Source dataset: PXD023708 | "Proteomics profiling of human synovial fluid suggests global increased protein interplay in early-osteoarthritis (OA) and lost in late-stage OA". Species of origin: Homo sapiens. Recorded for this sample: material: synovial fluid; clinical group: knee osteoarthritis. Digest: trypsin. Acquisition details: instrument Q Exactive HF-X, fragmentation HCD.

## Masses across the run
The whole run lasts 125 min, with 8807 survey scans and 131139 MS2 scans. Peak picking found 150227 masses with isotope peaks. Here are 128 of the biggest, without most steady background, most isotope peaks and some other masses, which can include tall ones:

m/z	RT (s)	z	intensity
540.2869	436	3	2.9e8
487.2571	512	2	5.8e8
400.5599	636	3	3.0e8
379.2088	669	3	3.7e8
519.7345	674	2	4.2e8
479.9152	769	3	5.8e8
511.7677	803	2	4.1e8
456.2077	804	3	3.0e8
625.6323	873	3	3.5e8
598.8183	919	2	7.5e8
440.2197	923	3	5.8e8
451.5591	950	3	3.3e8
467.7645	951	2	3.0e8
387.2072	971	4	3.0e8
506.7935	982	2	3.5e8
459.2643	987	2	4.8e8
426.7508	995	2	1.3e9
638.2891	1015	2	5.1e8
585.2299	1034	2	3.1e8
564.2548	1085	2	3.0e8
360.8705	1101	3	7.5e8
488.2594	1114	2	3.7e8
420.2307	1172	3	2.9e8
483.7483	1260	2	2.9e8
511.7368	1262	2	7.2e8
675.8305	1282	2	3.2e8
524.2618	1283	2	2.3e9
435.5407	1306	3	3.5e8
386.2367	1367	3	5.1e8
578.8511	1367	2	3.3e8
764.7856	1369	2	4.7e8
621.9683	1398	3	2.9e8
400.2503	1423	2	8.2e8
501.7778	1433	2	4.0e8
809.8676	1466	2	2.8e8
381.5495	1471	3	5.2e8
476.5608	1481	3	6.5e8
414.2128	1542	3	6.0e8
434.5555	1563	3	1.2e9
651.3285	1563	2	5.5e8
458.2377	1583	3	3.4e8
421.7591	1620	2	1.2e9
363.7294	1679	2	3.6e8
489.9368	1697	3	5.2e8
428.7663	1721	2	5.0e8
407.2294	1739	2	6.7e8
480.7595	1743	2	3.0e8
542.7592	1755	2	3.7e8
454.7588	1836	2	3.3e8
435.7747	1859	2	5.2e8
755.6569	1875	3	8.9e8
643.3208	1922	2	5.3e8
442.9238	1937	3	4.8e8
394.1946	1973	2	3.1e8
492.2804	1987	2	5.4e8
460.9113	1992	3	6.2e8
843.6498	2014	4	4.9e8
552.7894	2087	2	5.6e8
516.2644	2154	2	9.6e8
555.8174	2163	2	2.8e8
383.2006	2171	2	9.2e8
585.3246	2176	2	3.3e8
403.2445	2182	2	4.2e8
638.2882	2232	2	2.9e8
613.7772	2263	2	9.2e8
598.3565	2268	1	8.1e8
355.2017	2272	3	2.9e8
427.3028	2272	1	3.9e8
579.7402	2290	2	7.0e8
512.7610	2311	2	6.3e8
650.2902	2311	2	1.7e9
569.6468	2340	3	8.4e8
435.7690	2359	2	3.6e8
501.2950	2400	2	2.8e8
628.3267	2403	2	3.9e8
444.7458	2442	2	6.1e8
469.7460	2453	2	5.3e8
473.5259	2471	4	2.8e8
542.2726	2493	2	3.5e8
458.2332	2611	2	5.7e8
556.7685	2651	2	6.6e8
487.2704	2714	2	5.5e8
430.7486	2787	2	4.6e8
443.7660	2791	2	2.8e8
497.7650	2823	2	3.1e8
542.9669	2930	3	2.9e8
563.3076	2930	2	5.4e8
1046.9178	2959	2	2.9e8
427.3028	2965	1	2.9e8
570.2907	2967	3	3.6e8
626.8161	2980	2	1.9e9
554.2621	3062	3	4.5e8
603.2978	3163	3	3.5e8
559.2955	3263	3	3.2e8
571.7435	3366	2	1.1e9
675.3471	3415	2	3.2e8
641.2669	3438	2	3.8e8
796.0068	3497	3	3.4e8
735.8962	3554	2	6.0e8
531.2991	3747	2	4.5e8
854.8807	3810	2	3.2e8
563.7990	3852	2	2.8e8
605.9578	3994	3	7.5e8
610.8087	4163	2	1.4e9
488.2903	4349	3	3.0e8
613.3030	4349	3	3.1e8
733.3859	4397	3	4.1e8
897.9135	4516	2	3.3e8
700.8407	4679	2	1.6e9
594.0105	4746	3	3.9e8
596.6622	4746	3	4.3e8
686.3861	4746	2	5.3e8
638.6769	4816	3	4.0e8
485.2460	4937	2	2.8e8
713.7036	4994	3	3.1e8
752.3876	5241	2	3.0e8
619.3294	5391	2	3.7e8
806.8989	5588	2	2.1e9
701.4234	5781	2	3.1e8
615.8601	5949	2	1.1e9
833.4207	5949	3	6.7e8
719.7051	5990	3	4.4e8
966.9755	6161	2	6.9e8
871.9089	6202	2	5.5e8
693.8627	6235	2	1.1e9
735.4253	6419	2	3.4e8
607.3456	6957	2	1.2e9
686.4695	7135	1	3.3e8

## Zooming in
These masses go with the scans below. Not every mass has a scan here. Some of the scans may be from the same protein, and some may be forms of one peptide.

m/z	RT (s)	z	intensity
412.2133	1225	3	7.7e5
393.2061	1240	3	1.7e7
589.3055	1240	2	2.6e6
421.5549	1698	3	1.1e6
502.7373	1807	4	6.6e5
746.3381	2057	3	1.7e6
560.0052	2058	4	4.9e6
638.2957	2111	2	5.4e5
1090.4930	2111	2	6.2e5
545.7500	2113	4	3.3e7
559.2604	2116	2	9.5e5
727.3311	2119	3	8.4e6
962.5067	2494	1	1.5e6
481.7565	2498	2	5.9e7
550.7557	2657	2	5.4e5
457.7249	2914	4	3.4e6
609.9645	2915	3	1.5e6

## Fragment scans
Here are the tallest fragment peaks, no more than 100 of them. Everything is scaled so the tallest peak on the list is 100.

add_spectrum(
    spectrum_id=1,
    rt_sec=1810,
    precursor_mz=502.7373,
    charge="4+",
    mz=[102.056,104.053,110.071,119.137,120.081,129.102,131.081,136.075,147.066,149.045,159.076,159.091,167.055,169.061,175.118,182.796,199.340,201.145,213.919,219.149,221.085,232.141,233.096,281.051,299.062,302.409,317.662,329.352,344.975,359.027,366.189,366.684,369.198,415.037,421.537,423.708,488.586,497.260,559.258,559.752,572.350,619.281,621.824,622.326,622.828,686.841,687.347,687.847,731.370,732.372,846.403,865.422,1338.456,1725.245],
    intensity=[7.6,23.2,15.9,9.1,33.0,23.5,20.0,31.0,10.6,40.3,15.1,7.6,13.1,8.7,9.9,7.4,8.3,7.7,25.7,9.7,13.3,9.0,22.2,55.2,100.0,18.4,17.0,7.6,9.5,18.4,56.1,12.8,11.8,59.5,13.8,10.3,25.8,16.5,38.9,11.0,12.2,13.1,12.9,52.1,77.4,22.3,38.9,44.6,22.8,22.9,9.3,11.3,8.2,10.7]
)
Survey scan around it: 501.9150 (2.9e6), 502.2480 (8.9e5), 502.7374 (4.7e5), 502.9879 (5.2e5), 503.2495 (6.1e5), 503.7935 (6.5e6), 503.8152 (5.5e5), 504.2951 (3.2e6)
Assigned peaks:
- 366.189: y6++
- 559.258: y10++
- 120.081: imm F
- 731.370: y6
- 131.081: a2
- 317.662: y5++
- 497.260: y4
- 110.071: imm H
- 159.076: b2
- 369.198: y3
- 423.708: y7++
- 175.118: y1
- 846.403: y7
- 232.141: y2
Candidate: GTFVDAAASAGVDDPHQHGR (confidence 0.90)

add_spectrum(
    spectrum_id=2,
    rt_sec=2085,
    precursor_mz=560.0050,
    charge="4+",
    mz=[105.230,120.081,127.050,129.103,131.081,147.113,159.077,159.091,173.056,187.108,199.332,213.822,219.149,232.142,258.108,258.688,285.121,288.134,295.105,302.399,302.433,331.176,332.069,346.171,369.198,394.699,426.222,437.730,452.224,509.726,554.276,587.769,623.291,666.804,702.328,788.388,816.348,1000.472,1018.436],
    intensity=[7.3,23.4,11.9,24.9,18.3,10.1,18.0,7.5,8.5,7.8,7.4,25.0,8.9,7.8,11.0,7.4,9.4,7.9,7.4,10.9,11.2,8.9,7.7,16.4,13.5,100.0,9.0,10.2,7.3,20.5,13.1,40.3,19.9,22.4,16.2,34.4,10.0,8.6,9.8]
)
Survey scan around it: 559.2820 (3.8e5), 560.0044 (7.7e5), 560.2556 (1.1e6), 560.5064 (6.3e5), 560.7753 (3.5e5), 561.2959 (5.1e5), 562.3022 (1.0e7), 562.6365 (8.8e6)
Assigned peaks:
- 394.699: y6++
- 587.769: y10++
- 788.388: y6
- 120.081: imm F
- 666.804: y12++
- 509.726: y8++
- 623.291: y11++
- 131.081: int GT-CO
- 159.077: int GT
- 346.171: y5++
- 702.328: y13++
- 554.276: y4
- 258.108: int DAA
- 816.348: b9-H2O
- 1018.436: y8
- 426.222: y3
- 173.056: b2
- 232.142: y2
Candidate: GDGTFVDAAASAGVDDPHQH[Carbamidomethyl]GR (confidence 0.60); alternatively GDGTFVDAAASAGVDDPH[Carbamidomethyl]QHGR (confidence 0.10); alternatively something unlisted (confidence 0.30)
Positional isomers that this scan does not fully resolve.

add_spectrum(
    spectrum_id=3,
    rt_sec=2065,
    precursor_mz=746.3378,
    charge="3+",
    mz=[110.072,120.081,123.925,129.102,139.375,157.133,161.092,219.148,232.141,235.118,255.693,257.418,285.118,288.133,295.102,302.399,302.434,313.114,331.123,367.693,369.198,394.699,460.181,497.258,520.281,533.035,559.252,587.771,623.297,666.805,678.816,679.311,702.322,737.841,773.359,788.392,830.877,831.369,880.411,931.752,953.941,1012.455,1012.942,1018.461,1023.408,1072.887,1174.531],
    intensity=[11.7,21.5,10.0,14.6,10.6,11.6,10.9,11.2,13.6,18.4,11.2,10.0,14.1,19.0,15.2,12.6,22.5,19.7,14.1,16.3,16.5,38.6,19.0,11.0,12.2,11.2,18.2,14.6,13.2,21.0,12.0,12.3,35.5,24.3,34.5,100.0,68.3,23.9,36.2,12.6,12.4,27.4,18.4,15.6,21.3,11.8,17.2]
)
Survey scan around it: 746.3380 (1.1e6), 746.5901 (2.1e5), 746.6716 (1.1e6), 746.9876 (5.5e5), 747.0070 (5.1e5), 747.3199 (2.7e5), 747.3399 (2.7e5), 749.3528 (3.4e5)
Compared with scan 1, this peptide measures about 229.07 Da heavier. The peaks in common include scan 1's y2, y3 and y4.
Assigned peaks:
- 788.392: y6
- 830.877: y16++
- 394.699: y6++
- 880.411: y17++
- 702.322: y13++
- 773.359: y15++
- 737.841: y14++
- 120.081: imm F
- 666.805: y12++
- 313.114: b4-H2O
- 460.181: b5-H2O
- 559.252: y9++
- 1174.531: y10
- 369.198: y3
- 587.771: y10++
- 331.123: b4
- 232.141: y2
- 623.297: y11++
- 953.941: y18++
- 110.072: imm H
- 497.258: y4
Candidate: GDGTFVDAAASAGVDDPH[Carbamidomethyl]QHGR (confidence 0.75); alternatively something unlisted (confidence 0.25)

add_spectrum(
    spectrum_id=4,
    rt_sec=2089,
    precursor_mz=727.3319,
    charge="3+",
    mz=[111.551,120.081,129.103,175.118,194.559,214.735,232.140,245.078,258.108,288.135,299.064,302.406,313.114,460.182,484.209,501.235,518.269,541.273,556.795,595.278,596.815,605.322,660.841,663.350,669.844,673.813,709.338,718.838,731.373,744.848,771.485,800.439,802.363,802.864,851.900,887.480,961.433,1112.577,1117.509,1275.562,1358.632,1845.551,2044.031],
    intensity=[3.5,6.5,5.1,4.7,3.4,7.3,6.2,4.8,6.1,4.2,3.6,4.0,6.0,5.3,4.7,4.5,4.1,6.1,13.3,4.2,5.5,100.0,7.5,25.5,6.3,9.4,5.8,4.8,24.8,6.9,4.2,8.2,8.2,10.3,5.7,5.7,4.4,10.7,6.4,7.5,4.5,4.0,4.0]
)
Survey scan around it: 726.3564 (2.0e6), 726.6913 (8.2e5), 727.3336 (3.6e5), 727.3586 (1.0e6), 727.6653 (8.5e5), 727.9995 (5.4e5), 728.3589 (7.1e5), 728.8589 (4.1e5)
Against scan 1, this peptide measures about 172.05 Da heavier. Shared peaks include scan 1's y1, y2 and y6.
Assigned peaks:
- 731.373: y6
- 802.864: y16++ isotope
- 673.813: y13++
- 802.363: y16++
- 1275.562: y12
- 744.848: y15++
- 120.081: imm F
- 1117.509: y10
- 232.140: y2
- 258.108: int DAA
- 313.114: b4-H2O
- 709.338: y14++
- 851.900: y17++
- 460.182: b5-H2O
- 175.118: y1
- 961.433: y8
Candidate: GDGTFVDAAASAGVDDPHQHGR (confidence 0.99)

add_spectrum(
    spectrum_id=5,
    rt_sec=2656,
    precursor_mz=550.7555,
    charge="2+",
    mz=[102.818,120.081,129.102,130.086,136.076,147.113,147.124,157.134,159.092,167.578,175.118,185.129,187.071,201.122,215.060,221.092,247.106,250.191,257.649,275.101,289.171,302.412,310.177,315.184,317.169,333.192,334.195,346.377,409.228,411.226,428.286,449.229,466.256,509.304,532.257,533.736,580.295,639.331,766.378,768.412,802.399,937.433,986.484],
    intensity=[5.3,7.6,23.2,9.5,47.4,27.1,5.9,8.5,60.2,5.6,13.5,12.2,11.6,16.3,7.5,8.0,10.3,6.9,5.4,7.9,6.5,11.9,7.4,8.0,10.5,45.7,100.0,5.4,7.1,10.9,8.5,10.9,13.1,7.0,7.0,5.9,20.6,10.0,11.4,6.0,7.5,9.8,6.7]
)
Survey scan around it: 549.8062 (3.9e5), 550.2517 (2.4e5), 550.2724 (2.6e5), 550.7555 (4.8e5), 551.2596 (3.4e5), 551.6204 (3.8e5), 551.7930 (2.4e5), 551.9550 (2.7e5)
Assigned peaks:
- 159.092: imm W
- 136.076: imm Y
- 580.295: y5
- 175.118: y1
- 466.256: y4
- 766.378: y6
- 449.229: y4-NH3
- 937.433: y8
- 221.092: b2
- 409.228: y3
Candidate: YGNWNGPHR (confidence 0.99)

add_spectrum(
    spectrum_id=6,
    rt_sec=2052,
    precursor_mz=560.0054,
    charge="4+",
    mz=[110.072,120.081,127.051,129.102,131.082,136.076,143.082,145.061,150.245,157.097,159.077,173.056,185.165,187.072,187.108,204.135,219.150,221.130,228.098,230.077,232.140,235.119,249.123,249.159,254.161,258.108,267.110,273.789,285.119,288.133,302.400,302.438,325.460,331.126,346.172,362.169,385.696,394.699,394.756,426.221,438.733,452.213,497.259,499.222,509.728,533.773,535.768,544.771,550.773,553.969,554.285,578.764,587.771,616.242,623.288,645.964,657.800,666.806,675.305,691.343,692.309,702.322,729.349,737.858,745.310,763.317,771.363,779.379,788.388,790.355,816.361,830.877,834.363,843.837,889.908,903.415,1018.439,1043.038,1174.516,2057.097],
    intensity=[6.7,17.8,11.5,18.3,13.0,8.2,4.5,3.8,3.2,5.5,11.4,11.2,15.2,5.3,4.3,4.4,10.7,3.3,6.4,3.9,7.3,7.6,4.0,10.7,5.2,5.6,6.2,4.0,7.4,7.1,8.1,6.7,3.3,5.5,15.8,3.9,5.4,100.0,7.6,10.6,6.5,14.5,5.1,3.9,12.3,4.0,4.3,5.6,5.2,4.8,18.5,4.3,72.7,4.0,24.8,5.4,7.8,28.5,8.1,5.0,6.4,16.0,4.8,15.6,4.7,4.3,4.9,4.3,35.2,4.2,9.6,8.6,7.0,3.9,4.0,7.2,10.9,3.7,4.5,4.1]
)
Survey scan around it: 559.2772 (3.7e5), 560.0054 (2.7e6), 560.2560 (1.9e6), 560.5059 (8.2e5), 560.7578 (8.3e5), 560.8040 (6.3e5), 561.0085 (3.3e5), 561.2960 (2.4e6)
Compared with scan 4, the neutral mass is about 57.02 Da heavier. The peaks in common include that scan's y2. Shifted by that mass, divided by the ion's charge: that scan's y6 to 788.388, y8 to 1018.439, y13++ to 702.322, y16++ to 830.877.
Assigned peaks:
- 394.699: y6++
- 587.771: y10++
- 788.388: y6
- 666.806: y12++
- 623.288: y11++
- 554.285: y4
- 129.102: int GV-CO
- 120.081: imm F
- 702.322: y13++
- 346.172: y5++
- 452.213: y7++
- 131.082: int GT-CO
- 509.728: y8++
- 159.077: int GT
- 173.056: b2
- 1018.439: y8
- 426.221: y3
- 816.361: b9-H2O
- 830.877: y16++
- 657.800: y12-H2O++
- 235.119: int PH
- 232.140: y2
- 903.415: y7
- 834.363: b9
- 110.072: imm H
- 258.108: int DAA
- 331.126: b4
- 157.097: int GV
- 187.072: int DA
- 691.343: y5
- 771.363: y6-NH3
- 745.310: b8-H2O
- 143.082: int AA
- 578.764: y10-H2O++
- 763.317: b8
- 249.123: int TF
- 362.169: int FVD
- 230.077: b3
- 145.061: a2
- 221.130: int TF-CO
Candidate: GDGTFVDAAASAGVDDPHQH[Carbamidomethyl]GR (confidence 0.65); alternatively GDGTFVDAAASAGVDDPH[Carbamidomethyl]QHGR (confidence 0.05); alternatively something unlisted (confidence 0.30)
Positional isomers that this scan does not fully resolve.

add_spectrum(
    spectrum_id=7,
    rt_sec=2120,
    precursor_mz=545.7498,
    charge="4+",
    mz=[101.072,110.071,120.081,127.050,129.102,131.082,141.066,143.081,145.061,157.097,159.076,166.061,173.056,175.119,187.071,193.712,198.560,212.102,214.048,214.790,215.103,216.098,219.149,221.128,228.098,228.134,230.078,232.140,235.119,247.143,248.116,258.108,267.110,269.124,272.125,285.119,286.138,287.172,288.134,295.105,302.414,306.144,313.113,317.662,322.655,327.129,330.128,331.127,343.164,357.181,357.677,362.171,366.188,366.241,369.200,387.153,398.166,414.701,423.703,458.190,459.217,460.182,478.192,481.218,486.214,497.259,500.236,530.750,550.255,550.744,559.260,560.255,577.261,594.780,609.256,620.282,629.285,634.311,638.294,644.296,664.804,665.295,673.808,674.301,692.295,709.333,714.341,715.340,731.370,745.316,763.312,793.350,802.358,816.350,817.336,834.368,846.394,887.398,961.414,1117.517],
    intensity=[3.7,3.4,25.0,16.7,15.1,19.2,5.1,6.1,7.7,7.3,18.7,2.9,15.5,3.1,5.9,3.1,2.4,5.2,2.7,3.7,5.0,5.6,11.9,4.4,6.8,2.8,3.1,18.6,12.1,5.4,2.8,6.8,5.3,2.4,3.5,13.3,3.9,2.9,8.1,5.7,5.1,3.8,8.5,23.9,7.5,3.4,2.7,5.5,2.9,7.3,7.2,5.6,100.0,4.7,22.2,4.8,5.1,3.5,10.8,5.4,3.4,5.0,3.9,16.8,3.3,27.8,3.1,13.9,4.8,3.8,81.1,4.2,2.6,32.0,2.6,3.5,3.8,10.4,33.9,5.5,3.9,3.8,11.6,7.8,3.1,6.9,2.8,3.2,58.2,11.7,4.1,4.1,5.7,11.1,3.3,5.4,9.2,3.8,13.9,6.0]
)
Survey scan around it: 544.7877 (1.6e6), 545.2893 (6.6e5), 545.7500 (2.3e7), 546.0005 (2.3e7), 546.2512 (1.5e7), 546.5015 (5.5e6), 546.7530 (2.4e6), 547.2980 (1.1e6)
The same neutral mass as scan 4, in a different charge state. Recurring here: that scan's y1, y2, y6, y8, y10, y13++, y14++ and y16++.
Assigned peaks:
- 366.188: y6++
- 559.260: y10++
- 731.370: y6
- 638.294: y12++
- 594.780: y11++
- 497.259: y4
- 120.081: imm F
- 317.662: y5++
- 369.200: y3
- 131.082: int GT-CO
- 159.076: int GT
- 232.140: y2
- 481.218: y8++
- 173.056: b2
- 129.102: int GV-CO
- 530.750: y9++
- 961.414: y8
- 235.119: int PH
- 219.149: int FV-CO
- 745.316: b8-H2O
- 673.808: y13++
- 816.350: b9-H2O
- 423.703: y7++
- 634.311: y5
- 846.394: y7
- 313.113: b4-H2O
- 288.134: int GTF-H2O
- 145.061: a2
- 157.097: int GV
- 357.677: y6-NH3++
- 709.333: y14++
- 258.108: int DAA
- 143.081: int AA
- 1117.517: y10
- 187.071: int DA
- 802.358: y16++
- 216.098: int SAG
- 362.171: int FVD
- 331.127: b4
- 834.368: b9
- 247.143: int FV
- 141.066: int GT-H2O
- 460.182: b5-H2O
- 215.103: int VD
- 387.153: int GVDD
- 550.255: y10-H2O++
- 793.350: y16-H2O++
- 478.192: b5
- 664.804: y13-H2O++
- 286.138: int VDA
- 665.295: y13-NH3++
- 550.744: y10-NH3++
- 629.285: y12-H2O++
- 306.144: int GTF
- 887.398: b10-H2O
- 101.072: imm Q
- 414.701: y7-H2O++
- 272.125: int GVD
- 110.071: imm H
- 692.295: b7
- 175.119: y1
- 500.236: int PHQH
- 230.078: b3
- 343.164: int AGVD
- 714.341: y6-NH3
- 228.134: int AGV
- 330.128: int VDD
- 577.261: b6
Candidate: GDGTFVDAAASAGVDDPHQHGR (confidence 0.99)

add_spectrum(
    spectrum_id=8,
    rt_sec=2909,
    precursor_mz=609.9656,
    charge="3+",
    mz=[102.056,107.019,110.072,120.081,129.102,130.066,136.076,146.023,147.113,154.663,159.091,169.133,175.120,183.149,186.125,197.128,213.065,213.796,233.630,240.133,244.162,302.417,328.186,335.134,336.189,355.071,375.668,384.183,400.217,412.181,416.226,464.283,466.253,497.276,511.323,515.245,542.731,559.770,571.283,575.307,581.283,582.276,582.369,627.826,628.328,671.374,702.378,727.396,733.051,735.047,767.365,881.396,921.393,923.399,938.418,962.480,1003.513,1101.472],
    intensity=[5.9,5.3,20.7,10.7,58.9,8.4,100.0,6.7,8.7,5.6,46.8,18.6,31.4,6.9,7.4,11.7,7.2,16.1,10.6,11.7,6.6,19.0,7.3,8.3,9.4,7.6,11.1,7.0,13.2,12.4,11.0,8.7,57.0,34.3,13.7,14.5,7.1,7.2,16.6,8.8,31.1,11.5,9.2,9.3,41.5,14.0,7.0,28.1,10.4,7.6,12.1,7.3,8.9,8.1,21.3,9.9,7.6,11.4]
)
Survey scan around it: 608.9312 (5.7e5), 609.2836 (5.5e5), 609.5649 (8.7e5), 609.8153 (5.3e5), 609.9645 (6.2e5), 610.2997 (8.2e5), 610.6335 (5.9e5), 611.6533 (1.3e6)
Assigned peaks:
- 136.076: imm Y
- 466.253: y4
- 159.091: imm W
- 628.328: b6
- 175.120: y1
- 581.283: y5
- 727.396: b7
- 938.418: y8
- 110.072: imm H
- 515.245: b5
- 400.217: b4
- 767.365: y6
- 1101.472: y9
- 375.668: y6-NH3++
- 233.630: y4++
- 921.393: y8-NH3
- 335.134: int YGN
- 186.125: int GK
- 881.396: y7
- 328.186: int VDI
- 542.731: y9-NH3++
- 384.183: y6++
Candidate: DGKVDIVYGNWN[Deamidated]GPHR (confidence 0.99)

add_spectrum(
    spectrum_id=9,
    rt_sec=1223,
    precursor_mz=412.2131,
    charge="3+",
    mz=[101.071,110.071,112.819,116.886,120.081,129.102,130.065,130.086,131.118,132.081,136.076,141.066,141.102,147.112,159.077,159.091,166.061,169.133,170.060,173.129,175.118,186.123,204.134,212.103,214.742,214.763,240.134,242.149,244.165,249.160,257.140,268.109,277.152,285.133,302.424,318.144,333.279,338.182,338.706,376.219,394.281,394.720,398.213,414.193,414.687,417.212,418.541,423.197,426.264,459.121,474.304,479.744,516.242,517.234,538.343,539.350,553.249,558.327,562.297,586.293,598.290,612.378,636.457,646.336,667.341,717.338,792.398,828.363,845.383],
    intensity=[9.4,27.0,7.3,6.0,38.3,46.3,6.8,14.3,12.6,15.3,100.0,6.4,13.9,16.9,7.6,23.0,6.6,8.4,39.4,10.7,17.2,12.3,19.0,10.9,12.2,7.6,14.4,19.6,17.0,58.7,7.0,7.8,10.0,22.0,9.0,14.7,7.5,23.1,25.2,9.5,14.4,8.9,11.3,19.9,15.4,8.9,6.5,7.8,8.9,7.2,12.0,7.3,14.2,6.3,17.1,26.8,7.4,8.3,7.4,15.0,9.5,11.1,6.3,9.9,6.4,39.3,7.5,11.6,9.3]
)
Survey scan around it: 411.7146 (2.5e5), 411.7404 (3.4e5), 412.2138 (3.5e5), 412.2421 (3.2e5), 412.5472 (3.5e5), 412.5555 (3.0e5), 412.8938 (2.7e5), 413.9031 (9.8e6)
Assigned peaks:
- 136.076: imm Y
- 249.160: a2
- 129.102: y1-H2O
- 717.338: y6
- 110.071: imm H
- 285.133: y5-NH3++
- 414.193: y7-H2O++
- 204.134: y2
- 147.112: y1
- 414.687: y7-NH3++
- 586.293: y5
- 130.086: y1-NH3
- 516.242: b8++
- 186.123: y2-H2O
- 828.363: y7-NH3
- 398.213: y3
- 277.152: b2
- 101.071: imm Q
- 845.383: y7
- 423.197: y7++
- 479.744: y8++
Candidate: LYLQMSTH[Carbamidomethyl]GK (confidence 0.90)

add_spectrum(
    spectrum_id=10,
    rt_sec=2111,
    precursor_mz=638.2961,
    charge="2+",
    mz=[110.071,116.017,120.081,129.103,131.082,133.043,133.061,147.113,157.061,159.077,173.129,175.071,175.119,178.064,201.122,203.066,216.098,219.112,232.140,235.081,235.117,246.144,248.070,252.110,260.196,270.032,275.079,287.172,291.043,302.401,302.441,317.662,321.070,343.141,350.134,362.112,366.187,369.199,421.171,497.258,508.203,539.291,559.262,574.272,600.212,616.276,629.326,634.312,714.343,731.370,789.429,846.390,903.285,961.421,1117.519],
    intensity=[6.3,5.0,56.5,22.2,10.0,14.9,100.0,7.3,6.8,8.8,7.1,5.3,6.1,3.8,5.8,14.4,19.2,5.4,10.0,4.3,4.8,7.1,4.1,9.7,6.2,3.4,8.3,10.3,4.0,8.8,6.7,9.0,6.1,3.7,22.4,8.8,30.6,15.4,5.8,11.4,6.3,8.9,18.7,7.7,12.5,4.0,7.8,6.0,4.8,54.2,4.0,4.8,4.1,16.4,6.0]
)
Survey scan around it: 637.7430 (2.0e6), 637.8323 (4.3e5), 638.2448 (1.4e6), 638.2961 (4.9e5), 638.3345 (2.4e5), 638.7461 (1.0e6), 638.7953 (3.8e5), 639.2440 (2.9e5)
Compared with scan 1, the neutral mass is about 732.34 Da lighter. Recurring here: that scan's y1, y2, y3, y4, y6, y6++, y7 and y10++.
Assigned peaks:
- 731.370: y6
- 366.187: y6++
- 216.098: b3
- 559.262: y10++
- 961.421: y8
- 369.199: y3
- 497.258: y4
- 232.140: y2
- 131.082: a2
- 159.077: b2
- 110.071: imm H
- 175.119: y1
- 1117.519: y10
- 634.312: y5
- 714.343: y6-NH3
- 846.390: y7
Candidate: SAGVDDPHQHGR (confidence 0.99)

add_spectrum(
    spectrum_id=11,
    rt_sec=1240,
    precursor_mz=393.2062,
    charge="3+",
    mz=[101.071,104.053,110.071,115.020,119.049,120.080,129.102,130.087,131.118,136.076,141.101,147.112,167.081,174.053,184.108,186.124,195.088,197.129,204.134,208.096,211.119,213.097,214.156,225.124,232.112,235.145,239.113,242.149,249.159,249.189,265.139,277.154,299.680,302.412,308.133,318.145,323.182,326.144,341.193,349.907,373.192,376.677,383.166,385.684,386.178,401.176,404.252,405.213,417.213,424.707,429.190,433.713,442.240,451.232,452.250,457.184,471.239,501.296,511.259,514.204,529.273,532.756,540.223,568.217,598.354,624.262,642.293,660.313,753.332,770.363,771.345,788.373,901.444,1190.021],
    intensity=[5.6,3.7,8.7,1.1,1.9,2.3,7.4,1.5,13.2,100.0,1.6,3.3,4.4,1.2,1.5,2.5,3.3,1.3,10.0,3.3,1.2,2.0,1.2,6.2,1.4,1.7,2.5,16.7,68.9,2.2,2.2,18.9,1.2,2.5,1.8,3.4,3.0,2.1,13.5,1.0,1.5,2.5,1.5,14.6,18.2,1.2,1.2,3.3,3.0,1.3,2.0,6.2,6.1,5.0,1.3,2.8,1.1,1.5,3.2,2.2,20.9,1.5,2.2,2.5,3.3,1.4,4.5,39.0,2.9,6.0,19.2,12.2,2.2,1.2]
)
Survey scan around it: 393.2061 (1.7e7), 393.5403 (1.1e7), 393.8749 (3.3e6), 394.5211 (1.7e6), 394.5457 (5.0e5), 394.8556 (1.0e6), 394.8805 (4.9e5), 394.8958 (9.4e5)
Against scan 9, the neutral mass is about 57.02 Da lighter. Shared peaks include scan 9's b2, y1 and y2. Moved by the same mass, divided by the ion's charge: scan 9's y3 to 341.193, y5 to 529.273, y6 to 660.313, y7 to 788.373, y8++ to 451.232.
Assigned peaks:
- 136.076: imm Y
- 249.159: a2
- 660.313: y6
- 529.273: y5
- 771.345: y7-NH3
- 277.154: b2
- 386.178: y7-NH3++
- 242.149: int LQ
- 385.684: y7-H2O++
- 341.193: y3
- 788.373: y7
- 204.134: y2
- 110.071: imm H
- 129.102: y1-H2O
- 442.240: y4
- 770.363: y7-H2O
- 101.071: imm Q
- 451.232: y8++
- 104.053: imm M
- 405.213: int YLQ
- 147.112: y1
- 195.088: int HG
- 511.259: y5-H2O
- 323.182: y3-H2O
- 457.184: int MSTH
- 239.113: int TH
- 186.124: y2-H2O
- 265.139: y5++
- 326.144: int STH
- 308.133: int STH-H2O
- 130.087: y1-NH3
- 383.166: int STHG
- 373.192: int LQM
- 214.156: int LQ-CO
- 211.119: int TH-CO
Candidate: LYLQMSTHGK (confidence 0.99)

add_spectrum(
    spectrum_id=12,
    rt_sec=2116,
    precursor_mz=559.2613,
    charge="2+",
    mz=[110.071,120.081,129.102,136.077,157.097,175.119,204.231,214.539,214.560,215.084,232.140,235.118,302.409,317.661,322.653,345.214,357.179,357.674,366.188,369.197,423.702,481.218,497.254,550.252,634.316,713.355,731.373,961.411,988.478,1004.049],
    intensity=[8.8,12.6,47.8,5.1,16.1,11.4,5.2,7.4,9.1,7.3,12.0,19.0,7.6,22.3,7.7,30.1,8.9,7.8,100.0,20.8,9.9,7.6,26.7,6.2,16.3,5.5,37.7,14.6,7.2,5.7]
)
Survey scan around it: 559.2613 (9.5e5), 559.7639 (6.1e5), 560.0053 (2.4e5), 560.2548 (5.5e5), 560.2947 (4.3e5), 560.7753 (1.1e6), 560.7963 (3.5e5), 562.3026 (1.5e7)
Against scan 10, the neutral mass is about 158.07 Da lighter. Recurring here: scan 10's y1, y2, y3, y4, y5, y6 and y6++.
Assigned peaks:
- 366.188: y6++
- 129.102: a2
- 731.373: y6
- 497.254: y4
- 317.661: y5++
- 369.197: y3
- 235.118: int PH
- 634.316: y5
- 157.097: b2
- 232.140: y2
- 175.119: y1
- 423.702: y7++
- 110.071: imm H
- 357.674: y6-NH3++
- 481.218: y8++
- 550.252: parent-H2O++
Candidate: GVDDPHQHGR (confidence 0.99)

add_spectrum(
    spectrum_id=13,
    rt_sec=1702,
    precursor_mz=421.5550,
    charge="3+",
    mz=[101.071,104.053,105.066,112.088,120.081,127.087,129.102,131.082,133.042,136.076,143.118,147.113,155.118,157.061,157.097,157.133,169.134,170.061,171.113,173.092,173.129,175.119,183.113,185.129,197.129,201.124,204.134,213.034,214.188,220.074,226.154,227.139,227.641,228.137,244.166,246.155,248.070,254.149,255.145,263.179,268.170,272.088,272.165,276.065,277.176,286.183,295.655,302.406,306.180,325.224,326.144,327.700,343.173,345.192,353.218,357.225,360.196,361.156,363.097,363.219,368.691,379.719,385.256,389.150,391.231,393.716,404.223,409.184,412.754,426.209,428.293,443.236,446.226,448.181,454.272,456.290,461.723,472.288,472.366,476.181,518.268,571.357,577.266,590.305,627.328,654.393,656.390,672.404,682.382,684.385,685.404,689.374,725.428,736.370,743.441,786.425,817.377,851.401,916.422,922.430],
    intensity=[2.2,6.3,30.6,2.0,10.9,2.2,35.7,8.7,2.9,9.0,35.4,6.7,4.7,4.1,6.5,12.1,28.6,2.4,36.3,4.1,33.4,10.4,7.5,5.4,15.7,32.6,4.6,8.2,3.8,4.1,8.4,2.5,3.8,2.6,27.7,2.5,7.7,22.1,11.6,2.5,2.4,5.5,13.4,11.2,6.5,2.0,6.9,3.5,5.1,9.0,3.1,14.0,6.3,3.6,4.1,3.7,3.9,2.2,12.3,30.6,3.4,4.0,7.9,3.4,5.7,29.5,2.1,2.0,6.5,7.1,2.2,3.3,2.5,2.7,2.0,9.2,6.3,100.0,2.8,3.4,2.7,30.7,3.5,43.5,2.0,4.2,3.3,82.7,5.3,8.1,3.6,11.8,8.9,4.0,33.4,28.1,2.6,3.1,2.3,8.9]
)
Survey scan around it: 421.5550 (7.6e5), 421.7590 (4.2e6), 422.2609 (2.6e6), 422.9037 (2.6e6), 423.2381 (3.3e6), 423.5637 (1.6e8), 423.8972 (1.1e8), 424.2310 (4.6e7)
Assigned peaks:
- 129.102: a2
- 120.081: imm F
- 922.430: y8
- 426.209: y7++
- 147.113: y1
- 157.097: b2
- 461.723: y8++
- 204.134: y2
- 736.370: y6
- 368.691: y6++
- 851.401: y7
- 518.268: y9++
- 228.137: b3
- 112.088: imm R-NH3
Candidate: GVALADFNRDGK (confidence 0.90)
Looks chimeric with: VATVSLPR, charge 2, m/z 421.76; its peaks: b2 171.113, y1 175.119, y3 385.256, y4 472.288, y5 571.357, y6 672.404, y7 743.441

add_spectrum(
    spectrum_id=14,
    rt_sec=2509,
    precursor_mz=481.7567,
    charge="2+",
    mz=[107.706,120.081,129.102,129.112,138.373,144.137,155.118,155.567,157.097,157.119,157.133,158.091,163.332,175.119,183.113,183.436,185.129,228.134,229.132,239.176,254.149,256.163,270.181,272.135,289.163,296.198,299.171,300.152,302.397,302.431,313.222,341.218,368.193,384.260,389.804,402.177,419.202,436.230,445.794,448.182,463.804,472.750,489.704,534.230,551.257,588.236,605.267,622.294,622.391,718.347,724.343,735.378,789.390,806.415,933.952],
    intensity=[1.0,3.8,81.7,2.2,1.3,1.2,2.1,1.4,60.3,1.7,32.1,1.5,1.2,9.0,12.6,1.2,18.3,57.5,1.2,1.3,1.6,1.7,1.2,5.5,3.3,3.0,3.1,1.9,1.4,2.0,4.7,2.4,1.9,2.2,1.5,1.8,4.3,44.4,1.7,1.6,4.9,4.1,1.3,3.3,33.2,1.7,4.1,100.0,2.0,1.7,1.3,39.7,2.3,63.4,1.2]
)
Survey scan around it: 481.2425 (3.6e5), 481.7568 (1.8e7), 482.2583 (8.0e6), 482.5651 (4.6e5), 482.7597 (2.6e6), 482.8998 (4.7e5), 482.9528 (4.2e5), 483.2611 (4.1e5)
Against scan 13, the neutral mass is about 300.14 Da lighter. The peaks in common include scan 13's b2 and b3. Moved by the same mass, divided by the ion's charge: that scan's y6 to 436.230 (y3 here), y7 to 551.257 (y4 here), y8 to 622.294 (y5 here), y9++ to 368.193 (y6++ here).
Assigned peaks:
- 622.294: y5
- 129.102: a2
- 806.415: y7
- 157.097: b2
- 228.134: b3
- 436.230: y3
- 735.378: y6
- 551.257: y4
- 157.133: int AL-CO
- 185.129: int AL
- 175.119: y1
- 272.135: y2-NH3
- 313.222: a4
- 419.202: y3-NH3
- 605.267: y5-NH3
- 472.750: parent-H2O++
- 120.081: imm F
- 289.163: y2
- 534.230: y4-NH3
- 341.218: b4
- 789.390: y7-NH3
- 129.112: imm R
- 368.193: y6++
- 718.347: y6-NH3
- 448.182: int ADFN
- 158.091: y1-NH3
Candidate: GVALADFNR (confidence 0.99)

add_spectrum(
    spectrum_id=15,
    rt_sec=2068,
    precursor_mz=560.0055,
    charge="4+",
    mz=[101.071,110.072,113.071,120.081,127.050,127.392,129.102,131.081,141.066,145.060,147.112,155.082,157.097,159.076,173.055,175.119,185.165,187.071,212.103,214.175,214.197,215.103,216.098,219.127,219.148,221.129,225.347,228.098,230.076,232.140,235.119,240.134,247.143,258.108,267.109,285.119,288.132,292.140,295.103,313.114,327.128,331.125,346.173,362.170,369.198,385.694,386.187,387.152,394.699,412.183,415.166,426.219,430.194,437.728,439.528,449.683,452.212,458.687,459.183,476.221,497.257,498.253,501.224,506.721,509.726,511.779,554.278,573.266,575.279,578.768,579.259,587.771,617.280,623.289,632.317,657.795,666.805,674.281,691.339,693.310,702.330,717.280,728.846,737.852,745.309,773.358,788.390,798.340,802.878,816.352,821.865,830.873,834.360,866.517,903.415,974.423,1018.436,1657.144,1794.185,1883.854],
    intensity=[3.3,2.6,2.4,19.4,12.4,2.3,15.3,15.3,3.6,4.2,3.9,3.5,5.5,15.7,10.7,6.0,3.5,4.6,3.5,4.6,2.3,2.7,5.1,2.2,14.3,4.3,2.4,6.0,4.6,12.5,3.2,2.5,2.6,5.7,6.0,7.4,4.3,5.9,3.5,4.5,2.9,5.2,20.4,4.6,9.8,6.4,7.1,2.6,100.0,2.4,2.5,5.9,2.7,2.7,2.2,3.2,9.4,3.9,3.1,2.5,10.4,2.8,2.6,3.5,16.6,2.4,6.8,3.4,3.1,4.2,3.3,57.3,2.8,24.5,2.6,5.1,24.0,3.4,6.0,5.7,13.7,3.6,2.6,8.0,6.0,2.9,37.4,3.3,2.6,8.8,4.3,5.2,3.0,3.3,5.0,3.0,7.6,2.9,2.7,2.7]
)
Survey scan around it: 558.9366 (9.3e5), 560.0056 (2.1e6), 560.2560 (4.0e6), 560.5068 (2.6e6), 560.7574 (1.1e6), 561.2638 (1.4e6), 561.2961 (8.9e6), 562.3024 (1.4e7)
Assigned peaks:
- 394.699: y6++
- 587.771: y10++
- 788.390: y6
- 623.289: y11++
- 666.805: y12++
- 346.173: y5++
- 120.081: imm F
- 509.726: y8++
- 159.076: int GT
- 129.102: int GV-CO
- 131.081: int GT-CO
- 219.148: int FV-CO
- 702.330: y13++
- 232.140: y2
- 173.055: b2
- 452.212: y7++
- 816.352: b9-H2O
- 1018.436: y8
- 386.187: y6-NH3++
- 554.278: y4
- 745.309: b8-H2O
- 691.339: y5
- 175.119: y1
- 426.219: y3
- 258.108: int DAA
- 157.097: int GV
- 331.125: b4
- 830.873: y16++
- 216.098: int SAG
- 657.795: y12-H2O++
- 903.415: y7
- 187.071: int DA
- 362.170: int FVD
- 230.076: b3
- 313.114: b4-H2O
- 821.865: y16-H2O++
- 578.768: y10-H2O++
- 145.060: a2
- 141.066: int GT-H2O
- 674.281: b7-H2O
- 579.259: y10-NH3++
- 101.071: imm Q
- 235.119: int PH
- 834.360: b9
- 974.423: b11-H2O
- 773.358: y15++
- 215.103: int VD
- 110.072: imm H
- 247.143: int FV
- 387.152: int GVDD
Candidate: GDGTFVDAAASAGVDDPHQH[Carbamidomethyl]GR (confidence 0.35); alternatively GDGTFVDAAASAGVDDPH[Carbamidomethyl]QHGR (confidence 0.35); alternatively something unlisted (confidence 0.30)
Positional isomers that this scan does not fully resolve.

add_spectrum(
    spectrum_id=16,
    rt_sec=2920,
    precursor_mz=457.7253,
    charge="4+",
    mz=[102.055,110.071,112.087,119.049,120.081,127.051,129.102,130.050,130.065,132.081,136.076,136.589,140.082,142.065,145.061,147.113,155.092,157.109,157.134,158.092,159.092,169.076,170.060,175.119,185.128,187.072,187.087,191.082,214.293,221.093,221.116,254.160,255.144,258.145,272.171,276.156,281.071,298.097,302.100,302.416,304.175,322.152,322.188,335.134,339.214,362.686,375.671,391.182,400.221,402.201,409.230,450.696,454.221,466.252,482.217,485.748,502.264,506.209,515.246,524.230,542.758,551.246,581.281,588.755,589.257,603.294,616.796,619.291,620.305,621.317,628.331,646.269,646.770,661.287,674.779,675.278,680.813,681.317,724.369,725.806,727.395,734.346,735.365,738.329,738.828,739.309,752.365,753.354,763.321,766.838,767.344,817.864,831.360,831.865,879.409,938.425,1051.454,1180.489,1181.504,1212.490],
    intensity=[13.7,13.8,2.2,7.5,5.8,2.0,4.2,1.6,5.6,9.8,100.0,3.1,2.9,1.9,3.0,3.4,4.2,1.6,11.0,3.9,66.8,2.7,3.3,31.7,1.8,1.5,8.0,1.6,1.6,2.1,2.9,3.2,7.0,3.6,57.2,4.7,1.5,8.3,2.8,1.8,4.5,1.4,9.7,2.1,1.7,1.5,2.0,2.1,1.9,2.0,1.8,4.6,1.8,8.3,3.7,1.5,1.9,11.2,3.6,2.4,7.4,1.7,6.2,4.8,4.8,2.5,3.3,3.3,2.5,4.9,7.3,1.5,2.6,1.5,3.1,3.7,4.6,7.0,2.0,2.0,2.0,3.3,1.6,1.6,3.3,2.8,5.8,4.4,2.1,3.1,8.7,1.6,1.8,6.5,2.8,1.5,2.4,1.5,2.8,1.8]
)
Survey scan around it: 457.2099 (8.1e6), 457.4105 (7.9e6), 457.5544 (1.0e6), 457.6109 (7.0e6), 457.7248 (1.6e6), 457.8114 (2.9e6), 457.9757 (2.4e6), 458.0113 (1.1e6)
Same neutral mass as scan 8, at another charge and at about the same time. Shared peaks include that scan's b4, b5, b6, b7, y1, y4, y5 and y8.
Assigned peaks:
- 136.076: imm Y
- 159.092: imm W
- 175.119: y1
- 110.071: imm H
- 466.252: y4
- 628.331: b6
- 581.281: y5
- 158.092: y1-NH3
- 515.246: b5
- 145.061: a2
- 112.087: imm R-NH3
- 335.134: int YGN
- 221.093: int YG
- 727.395: b7
- 375.671: y6-NH3++
- 400.221: b4
- 409.230: y3
- 551.246: y9++
- 157.109: y1-H2O
- 938.425: y8
Candidate: DGKVDIVYGNWN[Deamidated]GPHR (confidence 0.75); alternatively DGKVDIVYGNWN[Deamidated]GHPR (confidence 0.20)
Two adjacent residues could be the other way round.

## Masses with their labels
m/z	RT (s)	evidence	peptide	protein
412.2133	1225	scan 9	LYLQMSTH[Carbamidomethyl]GK	CRTAC1
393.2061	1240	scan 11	LYLQMSTHGK	CRTAC1
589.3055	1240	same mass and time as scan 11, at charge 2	LYLQMSTHGK	CRTAC1
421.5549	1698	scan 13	GVALADFNRDGK	CRTAC1
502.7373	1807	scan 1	GTFVDAAASAGVDDPHQHGR	CRTAC1
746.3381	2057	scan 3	GDGTFVDAAASAGVDDPH[Carbamidomethyl]QHGR (uncertain)	CRTAC1, if the peptide is right
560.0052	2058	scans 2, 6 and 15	GDGTFVDAAASAGVDDPHQH[Carbamidomethyl]GR (uncertain)	CRTAC1, if the peptide is right
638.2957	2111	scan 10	SAGVDDPHQHGR	CRTAC1
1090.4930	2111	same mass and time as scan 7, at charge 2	GDGTFVDAAASAGVDDPHQHGR	CRTAC1
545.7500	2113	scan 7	GDGTFVDAAASAGVDDPHQHGR	CRTAC1
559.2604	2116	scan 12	GVDDPHQHGR	CRTAC1
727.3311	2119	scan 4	GDGTFVDAAASAGVDDPHQHGR	CRTAC1
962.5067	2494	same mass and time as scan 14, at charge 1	GVALADFNR	CRTAC1
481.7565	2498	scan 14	GVALADFNR	CRTAC1
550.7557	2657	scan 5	YGNWNGPHR	CRTAC1
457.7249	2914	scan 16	DGKVDIVYGNWN[Deamidated]GPHR (uncertain)	CRTAC1, if the peptide is right
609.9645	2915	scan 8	DGKVDIVYGNWN[Deamidated]GPHR	CRTAC1

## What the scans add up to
- Scans 1, 4, 5, 7, 8, 9, 10, 11, 12, 13 and 14: 9 peptides of Cartilage acidic protein 1 (CRTAC1, Q9NQ79). These scans cover residues 272-328 of its 661 residues. Scans 2, 3, 6, 15 and 16 may belong here too.